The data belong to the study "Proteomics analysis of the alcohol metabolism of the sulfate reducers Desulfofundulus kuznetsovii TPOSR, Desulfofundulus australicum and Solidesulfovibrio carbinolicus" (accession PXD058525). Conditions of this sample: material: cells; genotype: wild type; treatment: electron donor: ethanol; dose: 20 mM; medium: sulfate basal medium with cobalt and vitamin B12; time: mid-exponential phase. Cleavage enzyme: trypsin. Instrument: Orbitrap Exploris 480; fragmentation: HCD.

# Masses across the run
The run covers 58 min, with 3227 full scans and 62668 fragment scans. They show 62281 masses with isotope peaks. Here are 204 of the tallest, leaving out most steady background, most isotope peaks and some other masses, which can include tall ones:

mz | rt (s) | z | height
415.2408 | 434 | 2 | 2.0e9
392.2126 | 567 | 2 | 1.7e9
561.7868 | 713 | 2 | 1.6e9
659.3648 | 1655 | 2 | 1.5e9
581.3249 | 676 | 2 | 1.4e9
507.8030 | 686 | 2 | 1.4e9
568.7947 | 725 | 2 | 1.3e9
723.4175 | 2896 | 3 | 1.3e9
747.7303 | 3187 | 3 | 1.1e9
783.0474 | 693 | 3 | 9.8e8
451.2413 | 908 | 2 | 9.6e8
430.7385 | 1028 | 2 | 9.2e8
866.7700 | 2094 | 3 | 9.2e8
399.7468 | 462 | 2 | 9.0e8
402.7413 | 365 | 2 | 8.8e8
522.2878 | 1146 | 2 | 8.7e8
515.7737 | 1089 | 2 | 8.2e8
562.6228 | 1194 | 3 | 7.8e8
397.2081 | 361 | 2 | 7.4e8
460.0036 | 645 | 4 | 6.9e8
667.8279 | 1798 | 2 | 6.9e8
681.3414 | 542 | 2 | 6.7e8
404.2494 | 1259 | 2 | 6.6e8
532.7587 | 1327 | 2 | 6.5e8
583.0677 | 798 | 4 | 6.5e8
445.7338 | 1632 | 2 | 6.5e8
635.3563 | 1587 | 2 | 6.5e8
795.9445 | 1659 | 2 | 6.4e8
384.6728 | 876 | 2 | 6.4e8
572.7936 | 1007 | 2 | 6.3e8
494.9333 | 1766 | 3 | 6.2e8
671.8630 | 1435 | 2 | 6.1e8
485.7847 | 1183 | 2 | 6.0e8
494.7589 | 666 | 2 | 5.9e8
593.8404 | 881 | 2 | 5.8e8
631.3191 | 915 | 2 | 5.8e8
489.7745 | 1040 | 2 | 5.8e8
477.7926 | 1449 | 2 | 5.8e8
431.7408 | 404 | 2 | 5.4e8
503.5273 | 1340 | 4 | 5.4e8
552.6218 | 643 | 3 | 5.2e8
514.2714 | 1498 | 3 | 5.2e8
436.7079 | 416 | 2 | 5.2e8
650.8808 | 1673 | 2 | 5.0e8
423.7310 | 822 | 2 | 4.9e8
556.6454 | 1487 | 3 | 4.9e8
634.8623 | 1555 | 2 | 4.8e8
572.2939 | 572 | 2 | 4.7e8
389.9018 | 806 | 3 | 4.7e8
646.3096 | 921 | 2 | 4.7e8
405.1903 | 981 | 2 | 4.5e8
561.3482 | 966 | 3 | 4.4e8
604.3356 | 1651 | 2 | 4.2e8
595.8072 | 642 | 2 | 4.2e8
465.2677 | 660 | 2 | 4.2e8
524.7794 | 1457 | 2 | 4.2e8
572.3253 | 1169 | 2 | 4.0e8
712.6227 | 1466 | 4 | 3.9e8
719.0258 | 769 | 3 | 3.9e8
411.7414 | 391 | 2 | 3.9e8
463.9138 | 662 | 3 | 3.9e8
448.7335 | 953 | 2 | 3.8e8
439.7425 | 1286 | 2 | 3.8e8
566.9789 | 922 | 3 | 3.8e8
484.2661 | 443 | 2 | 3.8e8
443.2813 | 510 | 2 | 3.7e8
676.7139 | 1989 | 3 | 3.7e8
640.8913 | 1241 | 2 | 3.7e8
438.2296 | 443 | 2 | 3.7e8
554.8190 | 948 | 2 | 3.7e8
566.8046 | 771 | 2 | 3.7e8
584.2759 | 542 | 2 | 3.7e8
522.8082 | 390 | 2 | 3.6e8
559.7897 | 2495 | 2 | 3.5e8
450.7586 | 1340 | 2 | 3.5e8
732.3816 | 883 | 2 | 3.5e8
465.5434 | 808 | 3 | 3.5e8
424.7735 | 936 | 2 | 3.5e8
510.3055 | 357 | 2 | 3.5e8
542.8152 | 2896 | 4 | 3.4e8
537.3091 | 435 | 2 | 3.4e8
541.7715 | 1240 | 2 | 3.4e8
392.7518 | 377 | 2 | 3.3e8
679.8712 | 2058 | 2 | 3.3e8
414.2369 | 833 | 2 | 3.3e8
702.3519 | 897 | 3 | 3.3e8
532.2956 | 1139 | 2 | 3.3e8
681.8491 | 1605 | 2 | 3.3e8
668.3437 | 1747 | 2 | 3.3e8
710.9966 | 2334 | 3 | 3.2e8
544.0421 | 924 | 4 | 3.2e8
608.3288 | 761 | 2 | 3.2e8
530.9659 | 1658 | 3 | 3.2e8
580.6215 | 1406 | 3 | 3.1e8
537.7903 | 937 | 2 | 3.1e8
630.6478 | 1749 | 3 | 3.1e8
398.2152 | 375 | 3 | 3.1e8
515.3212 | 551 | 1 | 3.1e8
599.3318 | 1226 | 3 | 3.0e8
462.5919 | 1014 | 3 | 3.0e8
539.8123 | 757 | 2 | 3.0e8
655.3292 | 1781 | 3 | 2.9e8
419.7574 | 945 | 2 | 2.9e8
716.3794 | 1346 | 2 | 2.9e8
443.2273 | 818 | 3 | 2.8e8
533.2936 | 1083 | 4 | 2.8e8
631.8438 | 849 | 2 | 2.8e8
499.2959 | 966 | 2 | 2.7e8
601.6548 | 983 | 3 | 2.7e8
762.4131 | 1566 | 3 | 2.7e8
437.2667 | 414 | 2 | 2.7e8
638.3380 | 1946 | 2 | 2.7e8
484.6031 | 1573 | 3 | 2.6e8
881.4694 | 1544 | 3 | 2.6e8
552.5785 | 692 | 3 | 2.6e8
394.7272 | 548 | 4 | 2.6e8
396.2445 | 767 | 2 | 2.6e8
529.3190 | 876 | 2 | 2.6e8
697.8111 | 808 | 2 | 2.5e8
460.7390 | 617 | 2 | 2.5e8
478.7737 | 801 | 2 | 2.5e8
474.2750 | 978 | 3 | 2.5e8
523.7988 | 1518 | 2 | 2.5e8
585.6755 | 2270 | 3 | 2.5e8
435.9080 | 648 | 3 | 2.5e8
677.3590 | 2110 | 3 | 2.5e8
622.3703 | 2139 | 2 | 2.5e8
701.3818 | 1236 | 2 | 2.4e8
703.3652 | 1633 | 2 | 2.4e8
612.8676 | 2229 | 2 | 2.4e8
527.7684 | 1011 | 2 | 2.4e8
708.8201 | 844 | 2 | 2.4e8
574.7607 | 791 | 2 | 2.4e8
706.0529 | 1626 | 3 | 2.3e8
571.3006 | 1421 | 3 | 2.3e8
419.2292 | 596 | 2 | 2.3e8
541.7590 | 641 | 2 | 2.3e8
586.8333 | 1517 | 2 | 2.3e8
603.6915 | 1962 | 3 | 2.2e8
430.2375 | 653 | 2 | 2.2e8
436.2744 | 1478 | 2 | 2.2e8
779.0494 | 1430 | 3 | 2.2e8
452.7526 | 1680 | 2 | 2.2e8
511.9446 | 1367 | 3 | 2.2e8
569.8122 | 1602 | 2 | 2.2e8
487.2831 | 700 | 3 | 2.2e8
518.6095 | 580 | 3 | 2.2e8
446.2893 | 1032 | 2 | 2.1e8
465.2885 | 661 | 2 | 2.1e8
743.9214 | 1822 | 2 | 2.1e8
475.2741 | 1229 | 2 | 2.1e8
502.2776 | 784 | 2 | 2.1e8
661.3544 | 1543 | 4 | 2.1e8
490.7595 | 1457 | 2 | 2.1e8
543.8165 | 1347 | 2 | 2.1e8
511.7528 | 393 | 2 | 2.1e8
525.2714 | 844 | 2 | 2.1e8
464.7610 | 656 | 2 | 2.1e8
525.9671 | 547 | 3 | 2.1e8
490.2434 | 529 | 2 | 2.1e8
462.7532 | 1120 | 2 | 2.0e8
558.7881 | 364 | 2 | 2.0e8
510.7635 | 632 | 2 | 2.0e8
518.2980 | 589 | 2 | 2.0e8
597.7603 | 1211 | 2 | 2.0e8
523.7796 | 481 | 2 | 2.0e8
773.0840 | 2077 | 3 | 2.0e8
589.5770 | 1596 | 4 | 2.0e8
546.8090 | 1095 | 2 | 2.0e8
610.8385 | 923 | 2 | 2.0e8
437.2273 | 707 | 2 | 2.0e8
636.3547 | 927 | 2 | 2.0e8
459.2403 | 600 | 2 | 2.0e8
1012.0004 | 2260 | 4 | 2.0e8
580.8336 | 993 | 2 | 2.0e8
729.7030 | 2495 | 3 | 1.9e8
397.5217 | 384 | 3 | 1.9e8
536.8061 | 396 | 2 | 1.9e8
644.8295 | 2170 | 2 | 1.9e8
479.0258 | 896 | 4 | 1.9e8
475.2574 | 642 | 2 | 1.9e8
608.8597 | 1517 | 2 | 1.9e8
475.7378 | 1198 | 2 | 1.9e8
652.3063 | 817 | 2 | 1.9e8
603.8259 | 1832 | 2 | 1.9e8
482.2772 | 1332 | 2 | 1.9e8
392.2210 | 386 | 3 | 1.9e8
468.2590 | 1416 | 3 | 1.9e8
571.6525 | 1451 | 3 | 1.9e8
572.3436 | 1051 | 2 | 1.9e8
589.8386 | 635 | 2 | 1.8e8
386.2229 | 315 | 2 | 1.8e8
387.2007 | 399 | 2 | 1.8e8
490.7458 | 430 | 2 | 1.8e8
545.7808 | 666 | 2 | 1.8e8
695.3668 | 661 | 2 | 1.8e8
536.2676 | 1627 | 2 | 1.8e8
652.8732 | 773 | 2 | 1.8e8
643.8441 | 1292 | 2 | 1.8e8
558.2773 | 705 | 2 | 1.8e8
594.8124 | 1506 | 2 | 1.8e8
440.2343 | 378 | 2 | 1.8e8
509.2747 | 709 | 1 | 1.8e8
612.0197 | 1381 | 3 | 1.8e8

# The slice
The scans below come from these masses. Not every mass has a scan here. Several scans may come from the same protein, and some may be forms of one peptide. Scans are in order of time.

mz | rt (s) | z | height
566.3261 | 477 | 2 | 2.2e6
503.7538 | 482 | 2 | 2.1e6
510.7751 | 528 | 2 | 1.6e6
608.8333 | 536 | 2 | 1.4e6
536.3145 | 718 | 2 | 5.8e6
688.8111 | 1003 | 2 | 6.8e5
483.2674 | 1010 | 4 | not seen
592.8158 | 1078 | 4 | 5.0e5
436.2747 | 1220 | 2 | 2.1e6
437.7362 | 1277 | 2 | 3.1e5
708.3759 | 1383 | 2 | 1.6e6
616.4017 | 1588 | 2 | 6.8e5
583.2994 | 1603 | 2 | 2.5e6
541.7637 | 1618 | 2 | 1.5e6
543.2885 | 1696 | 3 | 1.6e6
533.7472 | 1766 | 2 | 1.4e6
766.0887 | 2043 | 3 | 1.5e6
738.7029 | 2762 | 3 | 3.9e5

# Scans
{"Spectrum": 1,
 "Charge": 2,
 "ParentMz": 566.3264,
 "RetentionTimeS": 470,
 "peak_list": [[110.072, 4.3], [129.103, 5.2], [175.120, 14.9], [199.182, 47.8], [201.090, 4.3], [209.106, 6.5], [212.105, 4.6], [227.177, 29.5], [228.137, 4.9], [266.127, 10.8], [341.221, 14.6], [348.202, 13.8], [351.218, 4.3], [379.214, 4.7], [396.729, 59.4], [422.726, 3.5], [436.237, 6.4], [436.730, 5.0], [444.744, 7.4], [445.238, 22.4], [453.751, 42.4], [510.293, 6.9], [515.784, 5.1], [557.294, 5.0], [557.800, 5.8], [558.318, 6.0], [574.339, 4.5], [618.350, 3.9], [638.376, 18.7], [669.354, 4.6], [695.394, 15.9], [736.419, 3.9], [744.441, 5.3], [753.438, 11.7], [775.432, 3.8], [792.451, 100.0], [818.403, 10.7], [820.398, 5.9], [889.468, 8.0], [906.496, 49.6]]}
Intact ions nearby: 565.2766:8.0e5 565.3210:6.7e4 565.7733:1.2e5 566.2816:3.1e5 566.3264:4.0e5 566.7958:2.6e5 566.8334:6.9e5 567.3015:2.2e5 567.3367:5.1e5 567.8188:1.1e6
Labelled peaks: 175.120 y(1) +R, 753.438 y(6), 209.106 b(2) +AH, 266.127 b(3) +G, 379.214 b(4) +I, 638.376 y(5)-H2O, 736.419 y(6)-NH3, 351.218 a(4), 110.072 immonium H
Candidate sequences:
1. AHGIPEPVRR 0.50

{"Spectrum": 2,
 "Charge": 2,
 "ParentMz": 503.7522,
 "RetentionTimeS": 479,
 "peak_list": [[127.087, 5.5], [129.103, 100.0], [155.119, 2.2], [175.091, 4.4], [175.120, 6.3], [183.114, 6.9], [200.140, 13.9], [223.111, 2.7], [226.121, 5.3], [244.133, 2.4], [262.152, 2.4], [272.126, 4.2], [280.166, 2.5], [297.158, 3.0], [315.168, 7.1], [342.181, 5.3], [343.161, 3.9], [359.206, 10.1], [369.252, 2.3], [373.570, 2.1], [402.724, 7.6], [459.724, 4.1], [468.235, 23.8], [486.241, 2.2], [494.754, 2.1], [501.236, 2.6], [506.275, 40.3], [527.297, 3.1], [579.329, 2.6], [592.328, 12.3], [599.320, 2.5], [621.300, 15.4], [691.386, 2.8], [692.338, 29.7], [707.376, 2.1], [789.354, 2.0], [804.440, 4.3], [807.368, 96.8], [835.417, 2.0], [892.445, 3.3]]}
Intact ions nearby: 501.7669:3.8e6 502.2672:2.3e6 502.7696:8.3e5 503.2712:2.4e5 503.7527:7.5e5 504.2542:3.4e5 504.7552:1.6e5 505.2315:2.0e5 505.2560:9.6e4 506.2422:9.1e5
Labelled peaks: 175.120 y(1) +R, 262.152 y(2) +S, 359.206 y(3) +P, 506.275 y(4) +F, 621.300 y(5) +D, 692.338 y(6) +A, 807.368 y(7) +D, 468.235 y(8)^2 +K, 200.140 b(2) +AK, 315.168 b(3) +D, 501.236 b(5) +AD, 342.181 y(3)-NH3, 789.354 y(7)-H2O, 459.724 y(8)-NH3^2, 183.114 b(2)-NH3, 297.158 b(3)-H2O, 494.754 prec-H2O^2, 244.133 int KD
Candidate sequences:
1. AKDADFPSR 0.99

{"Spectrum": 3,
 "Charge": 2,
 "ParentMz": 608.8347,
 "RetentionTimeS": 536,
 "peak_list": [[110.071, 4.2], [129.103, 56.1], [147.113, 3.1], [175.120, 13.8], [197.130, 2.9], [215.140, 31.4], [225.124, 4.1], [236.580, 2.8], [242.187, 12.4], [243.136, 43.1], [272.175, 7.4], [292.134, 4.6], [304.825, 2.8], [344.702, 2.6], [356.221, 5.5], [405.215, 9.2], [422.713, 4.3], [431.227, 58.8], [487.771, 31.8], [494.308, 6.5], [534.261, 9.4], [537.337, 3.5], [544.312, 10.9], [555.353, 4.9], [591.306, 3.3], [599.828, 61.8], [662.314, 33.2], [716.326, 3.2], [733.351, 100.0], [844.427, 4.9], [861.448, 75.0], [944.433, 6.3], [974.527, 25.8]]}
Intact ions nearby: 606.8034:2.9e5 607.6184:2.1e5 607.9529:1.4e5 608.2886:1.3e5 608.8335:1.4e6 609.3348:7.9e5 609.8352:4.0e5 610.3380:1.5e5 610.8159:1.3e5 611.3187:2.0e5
Labelled peaks: 175.120 y(1) +R, 405.215 y(3) +TE, 662.314 y(5) +QE, 733.351 y(6) +A, 861.448 y(7) +K, 431.227 y(7)^2, 974.527 y(8) +I, 487.771 y(8)^2, 544.312 y(9)^2 +L, 243.136 b(2) +EL, 356.221 b(3) +I, 555.353 b(5) +KA, 716.326 y(6)-NH3, 844.427 y(7)-NH3, 422.713 y(7)-NH3^2, 225.124 b(2)-H2O, 215.140 a(2), 599.828 prec-H2O^2, 242.187 int IK
Candidate sequences:
1. ELIKAQETER 0.99

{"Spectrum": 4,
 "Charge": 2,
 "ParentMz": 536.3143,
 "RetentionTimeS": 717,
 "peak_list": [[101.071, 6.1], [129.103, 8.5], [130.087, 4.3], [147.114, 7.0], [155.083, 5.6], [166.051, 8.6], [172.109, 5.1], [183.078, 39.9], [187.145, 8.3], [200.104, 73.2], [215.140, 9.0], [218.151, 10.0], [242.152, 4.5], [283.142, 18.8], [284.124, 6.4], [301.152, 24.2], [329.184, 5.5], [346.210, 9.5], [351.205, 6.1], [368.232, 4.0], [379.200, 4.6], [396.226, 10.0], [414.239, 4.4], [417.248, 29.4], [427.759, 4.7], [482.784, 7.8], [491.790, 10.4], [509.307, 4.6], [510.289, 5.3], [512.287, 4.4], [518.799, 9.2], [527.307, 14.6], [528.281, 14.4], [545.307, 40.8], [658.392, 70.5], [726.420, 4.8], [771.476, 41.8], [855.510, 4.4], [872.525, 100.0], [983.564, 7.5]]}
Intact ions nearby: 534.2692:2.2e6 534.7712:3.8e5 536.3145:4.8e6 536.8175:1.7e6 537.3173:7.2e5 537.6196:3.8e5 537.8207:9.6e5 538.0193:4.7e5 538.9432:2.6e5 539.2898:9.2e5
Labelled peaks: 147.114 y(1) +K, 218.151 y(2) +A, 346.210 y(3) +Q, 417.248 y(4) +A, 545.307 y(5) +Q, 658.392 y(6) +I, 771.476 y(7) +L, 872.525 y(8) +T, 200.104 b(2) +AQ, 301.152 b(3) +T, 414.239 b(4) +L, 726.420 b(7) +IQA, 129.103 y(1)-H2O, 130.087 y(1)-NH3, 329.184 y(3)-NH3, 528.281 y(5)-NH3, 427.759 y(8)-H2O^2, 983.564 y(9)-NH3, 491.790 y(9)-H2O^2, 183.078 b(2)-NH3, 283.142 b(3)-H2O, 284.124 b(3)-NH3, 396.226 b(4)-H2O, 509.307 b(5)-H2O, 172.109 a(2), 527.307 prec-H2O^2, 187.145 int TL-CO, 215.140 int TL, 242.152 int IQ, 101.071 immonium Q
Candidate sequences:
1. AQTLIQAQAK 0.99

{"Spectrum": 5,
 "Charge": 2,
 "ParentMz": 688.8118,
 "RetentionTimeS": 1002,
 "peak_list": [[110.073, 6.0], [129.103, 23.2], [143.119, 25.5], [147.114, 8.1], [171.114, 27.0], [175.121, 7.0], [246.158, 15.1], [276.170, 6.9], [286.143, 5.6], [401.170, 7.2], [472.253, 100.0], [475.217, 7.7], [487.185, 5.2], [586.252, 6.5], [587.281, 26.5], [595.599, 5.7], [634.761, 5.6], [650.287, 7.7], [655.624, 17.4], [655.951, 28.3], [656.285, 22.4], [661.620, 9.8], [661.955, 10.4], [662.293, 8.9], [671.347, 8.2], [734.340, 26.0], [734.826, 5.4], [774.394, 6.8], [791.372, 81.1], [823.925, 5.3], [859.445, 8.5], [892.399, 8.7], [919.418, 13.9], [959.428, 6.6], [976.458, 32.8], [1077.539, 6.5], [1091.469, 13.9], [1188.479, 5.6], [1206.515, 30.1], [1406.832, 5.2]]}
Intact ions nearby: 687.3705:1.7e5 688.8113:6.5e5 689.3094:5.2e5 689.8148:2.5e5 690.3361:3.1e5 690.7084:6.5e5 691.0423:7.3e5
Labelled peaks: 175.121 y(1) +R, 246.158 y(2) +A, 472.253 y(4) +PE, 587.281 y(5) +D, 734.340 y(6) +F, 791.372 y(7) +G, 919.418 y(8) +Q, 976.458 y(9) +G, 1091.469 y(10) +D, 1206.515 y(11) +D, 171.114 b(2) +VA, 286.143 b(3) +D, 401.170 b(4) +D, 586.252 b(6) +GQ, 959.428 y(9)-NH3, 1188.479 y(11)-H2O, 143.119 a(2)
Candidate sequences:
1. VADDGQGFDPEAR 0.99

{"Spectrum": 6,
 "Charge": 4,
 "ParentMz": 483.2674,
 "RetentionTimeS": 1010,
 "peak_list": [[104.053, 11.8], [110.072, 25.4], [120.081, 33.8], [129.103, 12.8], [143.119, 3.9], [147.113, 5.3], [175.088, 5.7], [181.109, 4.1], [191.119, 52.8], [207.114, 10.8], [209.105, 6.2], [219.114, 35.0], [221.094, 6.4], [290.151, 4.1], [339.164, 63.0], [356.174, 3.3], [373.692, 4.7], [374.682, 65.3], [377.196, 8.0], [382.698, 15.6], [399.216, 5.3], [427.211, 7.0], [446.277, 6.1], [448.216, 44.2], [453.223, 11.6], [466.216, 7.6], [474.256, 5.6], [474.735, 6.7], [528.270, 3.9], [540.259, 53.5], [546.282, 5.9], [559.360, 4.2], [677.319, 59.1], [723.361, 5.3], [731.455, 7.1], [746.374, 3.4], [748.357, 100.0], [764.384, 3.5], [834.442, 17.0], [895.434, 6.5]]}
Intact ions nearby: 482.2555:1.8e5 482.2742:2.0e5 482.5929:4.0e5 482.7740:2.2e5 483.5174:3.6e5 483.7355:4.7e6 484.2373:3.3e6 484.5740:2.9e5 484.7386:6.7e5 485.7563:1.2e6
Labelled peaks: 446.277 y(4), 559.360 y(5) +L, 834.442 b(15)-NH3^2, 110.072 immonium H
Candidate sequences:
1. IARELHDDVGQHLSLAR 0.40

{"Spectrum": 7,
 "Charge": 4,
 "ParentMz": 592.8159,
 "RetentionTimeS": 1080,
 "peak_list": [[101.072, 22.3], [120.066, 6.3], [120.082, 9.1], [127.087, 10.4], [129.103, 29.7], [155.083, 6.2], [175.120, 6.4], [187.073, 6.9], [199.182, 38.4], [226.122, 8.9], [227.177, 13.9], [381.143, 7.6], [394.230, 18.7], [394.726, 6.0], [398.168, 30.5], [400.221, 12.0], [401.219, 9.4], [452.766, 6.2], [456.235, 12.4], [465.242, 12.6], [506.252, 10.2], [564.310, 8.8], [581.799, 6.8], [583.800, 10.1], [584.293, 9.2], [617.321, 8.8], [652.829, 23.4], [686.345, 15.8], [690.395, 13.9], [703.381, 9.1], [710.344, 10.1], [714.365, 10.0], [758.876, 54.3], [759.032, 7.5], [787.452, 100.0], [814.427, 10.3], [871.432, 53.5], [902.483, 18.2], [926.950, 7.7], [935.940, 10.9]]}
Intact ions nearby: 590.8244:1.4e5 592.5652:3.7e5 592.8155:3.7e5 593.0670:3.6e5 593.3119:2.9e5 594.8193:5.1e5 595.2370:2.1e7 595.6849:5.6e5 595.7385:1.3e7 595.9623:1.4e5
Labelled peaks: 175.120 y(1) +R, 581.799 y(11)^2, 617.321 y(12)^2 +A, 652.829 y(13)^2 +A, 710.344 y(14)^2 +D, 758.876 y(15)^2 +P, 506.252 y(15)^3, 871.432 y(17)^2 +PQ, 935.940 y(18)^2 +E, 714.365 y(21)^3 +AAK, 227.177 b(2) +LL, 926.950 y(18)-H2O^2, 199.182 a(2), 400.221 int AAKE, 101.072 immonium Q
Candidate sequences:
1. LLAAKEPQPDAASGDVLRDSSAR at M+1 0.90

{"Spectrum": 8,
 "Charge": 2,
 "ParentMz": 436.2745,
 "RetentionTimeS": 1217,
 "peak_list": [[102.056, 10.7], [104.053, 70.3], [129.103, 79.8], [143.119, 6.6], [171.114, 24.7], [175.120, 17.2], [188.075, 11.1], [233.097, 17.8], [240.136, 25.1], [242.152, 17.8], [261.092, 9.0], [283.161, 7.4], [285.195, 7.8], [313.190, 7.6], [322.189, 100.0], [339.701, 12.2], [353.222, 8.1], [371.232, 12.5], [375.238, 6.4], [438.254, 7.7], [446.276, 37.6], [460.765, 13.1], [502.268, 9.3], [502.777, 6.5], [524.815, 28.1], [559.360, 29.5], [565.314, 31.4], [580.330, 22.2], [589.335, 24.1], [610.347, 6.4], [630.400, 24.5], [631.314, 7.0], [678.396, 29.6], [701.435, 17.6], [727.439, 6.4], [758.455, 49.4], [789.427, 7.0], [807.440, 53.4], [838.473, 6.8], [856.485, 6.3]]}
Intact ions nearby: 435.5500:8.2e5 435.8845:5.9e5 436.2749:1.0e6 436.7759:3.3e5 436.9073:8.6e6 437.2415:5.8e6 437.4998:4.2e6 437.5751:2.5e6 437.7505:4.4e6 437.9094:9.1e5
Labelled peaks: 175.120 y(1) +R, 375.238 y(3) +SL, 446.276 y(4) +A, 559.360 y(5) +I, 630.400 y(6) +A, 701.435 y(7) +A, 758.455 y(8) +G, 171.114 b(2) +LG, 242.152 b(3) +A, 313.190 b(4) +A, 143.119 a(2), 285.195 a(4)
Candidate sequences:
1. LGAAIASLR 0.99
Probably mixed in: MEKIELKDFR [z=3] - 261.092 b(2), 322.189 y(2), 565.314 y(4), 631.314 b(5), 678.396 y(5), 807.440 y(6)

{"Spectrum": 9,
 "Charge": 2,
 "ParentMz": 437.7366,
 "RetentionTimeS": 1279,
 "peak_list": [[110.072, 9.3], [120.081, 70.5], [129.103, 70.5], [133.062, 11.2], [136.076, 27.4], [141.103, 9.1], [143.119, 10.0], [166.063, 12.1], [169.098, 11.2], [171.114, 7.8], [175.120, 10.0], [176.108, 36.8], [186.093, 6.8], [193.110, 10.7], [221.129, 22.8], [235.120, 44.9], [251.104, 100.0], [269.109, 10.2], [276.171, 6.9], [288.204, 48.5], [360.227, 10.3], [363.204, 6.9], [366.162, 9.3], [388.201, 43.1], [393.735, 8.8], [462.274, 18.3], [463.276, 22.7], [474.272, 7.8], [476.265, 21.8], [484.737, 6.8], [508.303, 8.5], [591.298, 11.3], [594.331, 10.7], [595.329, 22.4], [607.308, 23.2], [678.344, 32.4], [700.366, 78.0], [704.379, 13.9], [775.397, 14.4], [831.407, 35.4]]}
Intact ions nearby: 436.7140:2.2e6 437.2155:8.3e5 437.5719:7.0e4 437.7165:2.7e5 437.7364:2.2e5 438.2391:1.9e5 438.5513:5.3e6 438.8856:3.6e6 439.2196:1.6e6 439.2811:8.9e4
Labelled peaks: 175.120 y(1) +R, 476.265 y(4) +FGP, 607.308 y(5) +M, 678.344 y(6) +A, 775.397 y(7) +P, 388.201 y(7)^2, 120.081 immonium F
Candidate sequences:
1. VPAMFGPR 0.99

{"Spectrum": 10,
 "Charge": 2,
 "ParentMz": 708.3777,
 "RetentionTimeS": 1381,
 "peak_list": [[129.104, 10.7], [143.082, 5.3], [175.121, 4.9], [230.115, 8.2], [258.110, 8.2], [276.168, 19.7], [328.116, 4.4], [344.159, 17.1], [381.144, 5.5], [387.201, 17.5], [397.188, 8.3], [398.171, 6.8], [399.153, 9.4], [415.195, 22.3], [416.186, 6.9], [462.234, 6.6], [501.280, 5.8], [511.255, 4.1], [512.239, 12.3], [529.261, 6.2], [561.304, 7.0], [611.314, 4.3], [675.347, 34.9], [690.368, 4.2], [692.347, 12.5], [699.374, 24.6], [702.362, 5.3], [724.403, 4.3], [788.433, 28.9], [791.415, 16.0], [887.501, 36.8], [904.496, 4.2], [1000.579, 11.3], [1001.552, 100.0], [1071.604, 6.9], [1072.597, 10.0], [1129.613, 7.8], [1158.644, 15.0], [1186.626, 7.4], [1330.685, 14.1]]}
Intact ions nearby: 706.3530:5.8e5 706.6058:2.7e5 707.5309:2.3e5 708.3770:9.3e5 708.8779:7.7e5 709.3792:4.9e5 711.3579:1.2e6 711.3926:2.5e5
Labelled peaks: 175.121 y(1) +R, 561.304 y(5), 675.347 y(7) +GG, 788.433 y(8) +I, 887.501 y(9) +V, 1000.579 y(10) +I, 1071.604 y(11) +A, 1158.644 y(12) +S, 258.110 b(2) +QE, 416.186 b(4) +SA, 529.261 b(5) +I, 328.116 b(3)-NH3, 398.171 b(4)-H2O, 399.153 b(4)-NH3, 511.255 b(5)-H2O, 512.239 b(5)-NH3, 611.314 b(6)-NH3, 724.403 b(7)-NH3, 230.115 a(2), 699.374 prec-H2O^2
Candidate sequences:
1. QESAIVIGGETVGR 0.90

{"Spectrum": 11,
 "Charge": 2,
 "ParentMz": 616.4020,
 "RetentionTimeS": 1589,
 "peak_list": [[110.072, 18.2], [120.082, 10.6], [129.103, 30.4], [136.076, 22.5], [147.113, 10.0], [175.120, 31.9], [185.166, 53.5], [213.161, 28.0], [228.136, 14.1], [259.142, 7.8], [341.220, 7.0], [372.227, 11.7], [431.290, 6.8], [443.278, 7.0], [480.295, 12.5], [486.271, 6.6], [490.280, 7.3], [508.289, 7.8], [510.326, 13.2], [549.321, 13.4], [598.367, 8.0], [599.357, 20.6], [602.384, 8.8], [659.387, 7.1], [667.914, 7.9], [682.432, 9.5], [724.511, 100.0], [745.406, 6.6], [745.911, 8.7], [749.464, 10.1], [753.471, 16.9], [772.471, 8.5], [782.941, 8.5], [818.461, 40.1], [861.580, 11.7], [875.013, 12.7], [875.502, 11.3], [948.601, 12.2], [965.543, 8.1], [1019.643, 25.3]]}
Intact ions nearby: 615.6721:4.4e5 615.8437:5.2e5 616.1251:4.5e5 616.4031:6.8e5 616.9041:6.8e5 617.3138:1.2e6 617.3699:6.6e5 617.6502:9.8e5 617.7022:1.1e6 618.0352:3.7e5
Labelled peaks: 175.120 y(1) +R, 724.511 y(6), 861.580 y(7) +H, 431.290 y(7)^2, 948.601 y(8) +S, 1019.643 y(9) +A, 510.326 y(9)^2, 213.161 b(2) +LV, 508.289 b(5) +ASH, 490.280 b(5)-H2O, 185.166 a(2), 480.295 a(5), 110.072 immonium H
Candidate sequences:
1. LVASHPLLLLR 0.99

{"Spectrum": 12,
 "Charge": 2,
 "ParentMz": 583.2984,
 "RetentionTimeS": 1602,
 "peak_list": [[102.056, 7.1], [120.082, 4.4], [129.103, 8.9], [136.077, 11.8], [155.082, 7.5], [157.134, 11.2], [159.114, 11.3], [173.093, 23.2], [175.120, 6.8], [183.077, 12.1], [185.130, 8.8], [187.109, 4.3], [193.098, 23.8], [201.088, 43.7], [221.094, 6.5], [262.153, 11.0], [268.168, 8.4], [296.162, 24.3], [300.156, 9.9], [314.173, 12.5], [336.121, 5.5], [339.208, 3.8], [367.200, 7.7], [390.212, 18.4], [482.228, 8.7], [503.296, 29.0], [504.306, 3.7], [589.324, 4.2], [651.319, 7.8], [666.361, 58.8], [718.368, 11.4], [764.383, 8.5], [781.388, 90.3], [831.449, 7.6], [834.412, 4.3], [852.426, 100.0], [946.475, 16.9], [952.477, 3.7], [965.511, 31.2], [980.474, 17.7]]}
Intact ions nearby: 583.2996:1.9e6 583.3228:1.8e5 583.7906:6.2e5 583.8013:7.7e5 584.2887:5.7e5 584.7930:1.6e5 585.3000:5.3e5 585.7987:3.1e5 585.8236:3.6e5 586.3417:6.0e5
Labelled peaks: 175.120 y(1) +R, 262.153 y(2) +S, 390.212 y(3) +Q, 503.296 y(4) +L, 666.361 y(5) +Y, 781.388 y(6) +D, 852.426 y(7) +A, 965.511 y(8) +L, 201.088 b(2) +EA, 314.173 b(3) +L, 834.412 y(7)-H2O, 183.077 b(2)-H2O, 296.162 b(3)-H2O, 367.200 b(4)-H2O, 482.228 b(5)-H2O, 102.056 a(1), 173.093 a(2), 157.134 int AL-CO, 185.130 int AL, 300.156 int LAD, 136.077 immonium Y
Candidate sequences:
1. EALADYLQSR 0.99

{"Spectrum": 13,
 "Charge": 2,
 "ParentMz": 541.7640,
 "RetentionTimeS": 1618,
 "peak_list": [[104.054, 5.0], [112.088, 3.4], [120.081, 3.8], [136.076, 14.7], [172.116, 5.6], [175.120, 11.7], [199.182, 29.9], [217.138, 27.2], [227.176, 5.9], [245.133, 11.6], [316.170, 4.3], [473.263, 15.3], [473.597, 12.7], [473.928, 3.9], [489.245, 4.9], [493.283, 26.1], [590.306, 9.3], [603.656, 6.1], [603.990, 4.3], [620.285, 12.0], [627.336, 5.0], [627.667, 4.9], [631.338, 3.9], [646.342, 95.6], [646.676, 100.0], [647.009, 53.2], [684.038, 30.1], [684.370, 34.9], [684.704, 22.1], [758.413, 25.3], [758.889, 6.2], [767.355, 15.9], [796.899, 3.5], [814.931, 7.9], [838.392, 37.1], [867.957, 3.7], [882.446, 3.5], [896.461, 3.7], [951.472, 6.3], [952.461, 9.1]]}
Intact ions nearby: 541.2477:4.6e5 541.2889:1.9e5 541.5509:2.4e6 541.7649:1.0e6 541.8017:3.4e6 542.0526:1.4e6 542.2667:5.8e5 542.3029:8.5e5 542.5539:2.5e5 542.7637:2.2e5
Labelled peaks: 175.120 y(1) +R, 489.245 y(4) +EQG, 620.285 y(5) +M, 767.355 y(6) +F, 838.392 y(7) +A, 951.472 y(8) +L, 245.133 b(2) +ML, 316.170 b(3) +A, 217.138 a(2), 104.054 immonium M, 112.088 immonium R-NH3, 120.081 immonium F
Candidate sequences:
1. MLAFMEQGR 0.99

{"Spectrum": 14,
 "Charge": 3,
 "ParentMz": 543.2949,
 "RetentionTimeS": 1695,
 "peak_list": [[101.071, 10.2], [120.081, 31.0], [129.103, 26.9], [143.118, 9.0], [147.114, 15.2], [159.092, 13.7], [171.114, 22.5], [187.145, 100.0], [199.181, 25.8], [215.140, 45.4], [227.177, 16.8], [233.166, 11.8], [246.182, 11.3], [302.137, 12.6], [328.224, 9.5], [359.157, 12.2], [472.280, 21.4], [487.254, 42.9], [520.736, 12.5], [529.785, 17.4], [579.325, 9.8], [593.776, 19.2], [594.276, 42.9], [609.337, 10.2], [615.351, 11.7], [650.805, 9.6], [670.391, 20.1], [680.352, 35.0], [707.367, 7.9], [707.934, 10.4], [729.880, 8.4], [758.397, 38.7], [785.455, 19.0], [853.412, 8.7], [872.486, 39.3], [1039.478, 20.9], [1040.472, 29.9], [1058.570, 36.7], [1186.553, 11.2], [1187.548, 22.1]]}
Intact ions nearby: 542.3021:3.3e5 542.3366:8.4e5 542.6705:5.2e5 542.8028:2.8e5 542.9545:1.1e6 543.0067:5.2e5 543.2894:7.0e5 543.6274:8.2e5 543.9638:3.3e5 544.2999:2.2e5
Labelled peaks: 147.114 y(1) +K, 246.182 y(2) +V, 472.280 y(4) +PE, 609.337 y(5) +H, 853.412 y(7) +ED, 1039.478 y(9) +GE, 1186.553 y(10) +F, 593.776 y(10)^2, 215.140 b(2) +TL, 328.224 b(3) +L, 129.103 y(1)-H2O, 187.145 a(2), 120.081 immonium F, 594.276 y(10)^2+i, 1187.548 y(10)+i
Candidate sequences:
1. TLLLFGEEDHPEVK at M+1 0.90

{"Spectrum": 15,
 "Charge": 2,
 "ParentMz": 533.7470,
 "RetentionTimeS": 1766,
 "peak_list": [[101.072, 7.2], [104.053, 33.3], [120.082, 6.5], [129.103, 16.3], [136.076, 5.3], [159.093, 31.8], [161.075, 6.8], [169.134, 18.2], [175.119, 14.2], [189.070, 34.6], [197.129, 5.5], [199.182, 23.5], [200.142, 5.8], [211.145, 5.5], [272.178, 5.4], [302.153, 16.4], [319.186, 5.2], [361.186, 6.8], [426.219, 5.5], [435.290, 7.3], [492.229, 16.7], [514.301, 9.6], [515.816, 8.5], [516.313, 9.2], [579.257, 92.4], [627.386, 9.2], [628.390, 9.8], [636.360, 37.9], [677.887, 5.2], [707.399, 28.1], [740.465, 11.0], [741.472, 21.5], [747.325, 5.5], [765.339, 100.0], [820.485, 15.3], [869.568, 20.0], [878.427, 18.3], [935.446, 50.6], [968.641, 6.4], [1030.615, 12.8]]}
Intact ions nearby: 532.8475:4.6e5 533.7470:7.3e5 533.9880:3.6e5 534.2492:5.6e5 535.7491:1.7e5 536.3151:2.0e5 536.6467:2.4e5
Labelled peaks: 175.119 y(1) +R, 361.186 y(3) +GE, 492.229 y(4) +M, 579.257 y(5) +S, 765.339 y(6) +W, 878.427 y(7) +L, 935.446 y(8) +G, 189.070 b(2) +MG, 302.153 b(3) +L, 747.325 y(6)-H2O, 161.075 a(2), 104.053 immonium M, 159.093 immonium W
Candidate sequences:
1. MGLWSMGER 0.99

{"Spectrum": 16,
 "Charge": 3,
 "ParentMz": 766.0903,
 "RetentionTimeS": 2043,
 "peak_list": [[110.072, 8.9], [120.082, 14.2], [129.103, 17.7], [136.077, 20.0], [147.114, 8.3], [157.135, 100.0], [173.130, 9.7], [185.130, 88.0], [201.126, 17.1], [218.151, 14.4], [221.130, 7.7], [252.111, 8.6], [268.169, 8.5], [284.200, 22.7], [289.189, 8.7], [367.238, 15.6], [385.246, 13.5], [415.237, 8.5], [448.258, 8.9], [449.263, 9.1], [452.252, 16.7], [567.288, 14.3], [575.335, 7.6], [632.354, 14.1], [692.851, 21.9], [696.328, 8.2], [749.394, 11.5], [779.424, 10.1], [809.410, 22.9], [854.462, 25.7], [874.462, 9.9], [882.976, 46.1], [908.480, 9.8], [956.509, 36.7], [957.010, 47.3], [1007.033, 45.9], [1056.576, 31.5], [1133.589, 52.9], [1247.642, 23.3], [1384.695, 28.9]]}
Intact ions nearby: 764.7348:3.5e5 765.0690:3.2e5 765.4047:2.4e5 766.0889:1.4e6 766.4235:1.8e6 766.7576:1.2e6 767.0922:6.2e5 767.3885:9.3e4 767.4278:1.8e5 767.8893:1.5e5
Labelled peaks: 147.114 y(1) +K, 218.151 y(2) +A, 289.189 y(3) +A, 452.252 y(4) +Y, 567.288 y(5) +D, 696.328 y(6) +E, 809.410 y(7) +L, 908.480 y(8) +V, 1133.589 y(10) +PQ, 1247.642 y(11) +N, 1384.695 y(12) +H, 692.851 y(12)^2, 749.394 y(13)^2 +I, 854.462 y(15)^2 +PI, 882.976 y(16)^2 +G, 956.509 y(17)^2 +F, 1007.033 y(18)^2 +T, 1056.576 y(19)^2 +V, 185.130 b(2) +AI, 284.200 b(3) +V, 385.246 b(4) +T, 129.103 y(1)-H2O, 201.126 y(2)-NH3, 874.462 y(16)-NH3^2, 367.238 b(4)-H2O, 157.135 a(2), 252.111 int HN, 268.169 int GPI, 415.237 int FGPI, 575.335 int PIIHN, 110.072 immonium H, 120.082 immonium F, 136.077 immonium Y, 957.010 y(17)^2+i
Candidate sequences:
1. AIVTFGPIIHNPQVLEDYAAK 0.99

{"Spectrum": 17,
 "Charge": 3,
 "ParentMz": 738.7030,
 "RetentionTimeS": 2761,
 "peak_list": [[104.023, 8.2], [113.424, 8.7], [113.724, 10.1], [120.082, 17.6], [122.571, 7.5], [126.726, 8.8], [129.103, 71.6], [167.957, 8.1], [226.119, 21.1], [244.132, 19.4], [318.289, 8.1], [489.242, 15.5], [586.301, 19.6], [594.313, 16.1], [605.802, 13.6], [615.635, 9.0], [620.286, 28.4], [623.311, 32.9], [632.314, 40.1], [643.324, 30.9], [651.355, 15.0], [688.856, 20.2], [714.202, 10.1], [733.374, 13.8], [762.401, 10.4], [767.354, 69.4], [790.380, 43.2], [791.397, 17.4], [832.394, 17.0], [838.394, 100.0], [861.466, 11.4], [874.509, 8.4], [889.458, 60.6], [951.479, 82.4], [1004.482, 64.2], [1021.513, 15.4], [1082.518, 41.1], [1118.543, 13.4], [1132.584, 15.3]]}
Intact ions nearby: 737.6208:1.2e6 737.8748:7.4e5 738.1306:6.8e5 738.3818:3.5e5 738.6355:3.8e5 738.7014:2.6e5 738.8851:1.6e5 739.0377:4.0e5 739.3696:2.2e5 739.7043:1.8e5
Against scan 13, the neutral mass is about 1131.57 Da heavier. Shared peaks include scan 13's y(4), y(5), y(6), y(7) and y(8).
Labelled peaks: 489.242 y(4), 620.286 y(5) +M, 767.354 y(6) +F, 838.394 y(7) +A, 951.479 y(8) +L, 1082.518 y(9) +M, 605.802 y(10)^2 +K, 586.301 b(5), 643.324 b(6) +G, 790.380 b(7) +F, 889.458 b(8) +V, 1004.482 b(9) +D, 1132.584 b(10) +K, 632.314 b(11)^2 +M, 688.856 b(12)^2 +L, 623.311 b(11)-H2O^2, 861.466 a(8), 244.132 int DK, 120.082 immonium F
Candidate sequences:
1. RNDSLGFVDKMLAFMEQGR 0.99

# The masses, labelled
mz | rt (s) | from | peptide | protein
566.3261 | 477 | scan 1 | AHGIPEPVRR (uncertain) | ispH, if the peptide is right
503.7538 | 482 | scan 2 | AKDADFPSR | dTDP-4-dehydrorhamnose reductase (A0A4P6HRZ5)
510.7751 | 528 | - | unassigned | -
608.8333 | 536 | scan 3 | ELIKAQETER | Sensor histidine kinase (A0A4P6HR84)
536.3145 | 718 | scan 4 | AQTLIQAQAK | ispH
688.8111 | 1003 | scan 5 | VADDGQGFDPEAR | Sensor histidine kinase (A0A4P6HR84)
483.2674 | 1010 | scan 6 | IARELHDDVGQHLSLAR (only a guess) | Sensor histidine kinase (A0A4P6HR84), if the peptide is right
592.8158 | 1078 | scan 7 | LLAAKEPQPDAASGDVLRDSSAR at M+1 | Sensor histidine kinase (A0A4P6HR84)
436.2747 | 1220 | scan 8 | LGAAIASLR | Sensor histidine kinase (A0A4P6HR84)
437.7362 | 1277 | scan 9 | VPAMFGPR | dTDP-4-dehydrorhamnose reductase (A0A4P6HRZ5)
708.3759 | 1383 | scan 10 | QESAIVIGGETVGR | Sensor histidine kinase (A0A4P6HR84)
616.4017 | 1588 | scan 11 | LVASHPLLLLR | Sensor histidine kinase (A0A4P6HR84)
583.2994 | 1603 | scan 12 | EALADYLQSR | dTDP-4-dehydrorhamnose reductase (A0A4P6HRZ5)
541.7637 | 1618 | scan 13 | MLAFMEQGR | dTDP-4-dehydrorhamnose reductase (A0A4P6HRZ5)
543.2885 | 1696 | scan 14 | TLLLFGEEDHPEVK at M+1 | ispH
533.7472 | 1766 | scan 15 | MGLWSMGER | Sensor histidine kinase (A0A4P6HR84)
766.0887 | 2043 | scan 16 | AIVTFGPIIHNPQVLEDYAAK | ispH
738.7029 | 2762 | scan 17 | RNDSLGFVDKMLAFMEQGR | dTDP-4-dehydrorhamnose reductase (A0A4P6HRZ5)

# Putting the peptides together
- Scans 2, 9, 12, 13 and 17: 5 peptides of dTDP-4-dehydrorhamnose reductase (C3Y92_20460, A0A4P6HRZ5, Solidesulfovibrio carbinolicus). These scans cover residues 147-173, 238-246 and 268-277 of its 285 residues.
- Scans 3, 5, 7, 8, 10, 11 and 15: 7 peptides of Sensor histidine kinase (C3Y92_11320, A0A4P6HR84, Solidesulfovibrio carbinolicus). These scans cover residues 89-102, 153-162, 187-218, 297-320 and 330-338 of its 369 residues. Scan 6 may belong here too.
- Scans 4, 14 and 16: 3 peptides of 4-hydroxy-3-methylbut-2-enyl diphosphate reductase (ispH, A0A4P6HMV3, Solidesulfovibrio carbinolicus). These scans cover residues 37-57, 107-116 and 120-133 of its 286 residues. Scan 1 may belong here too.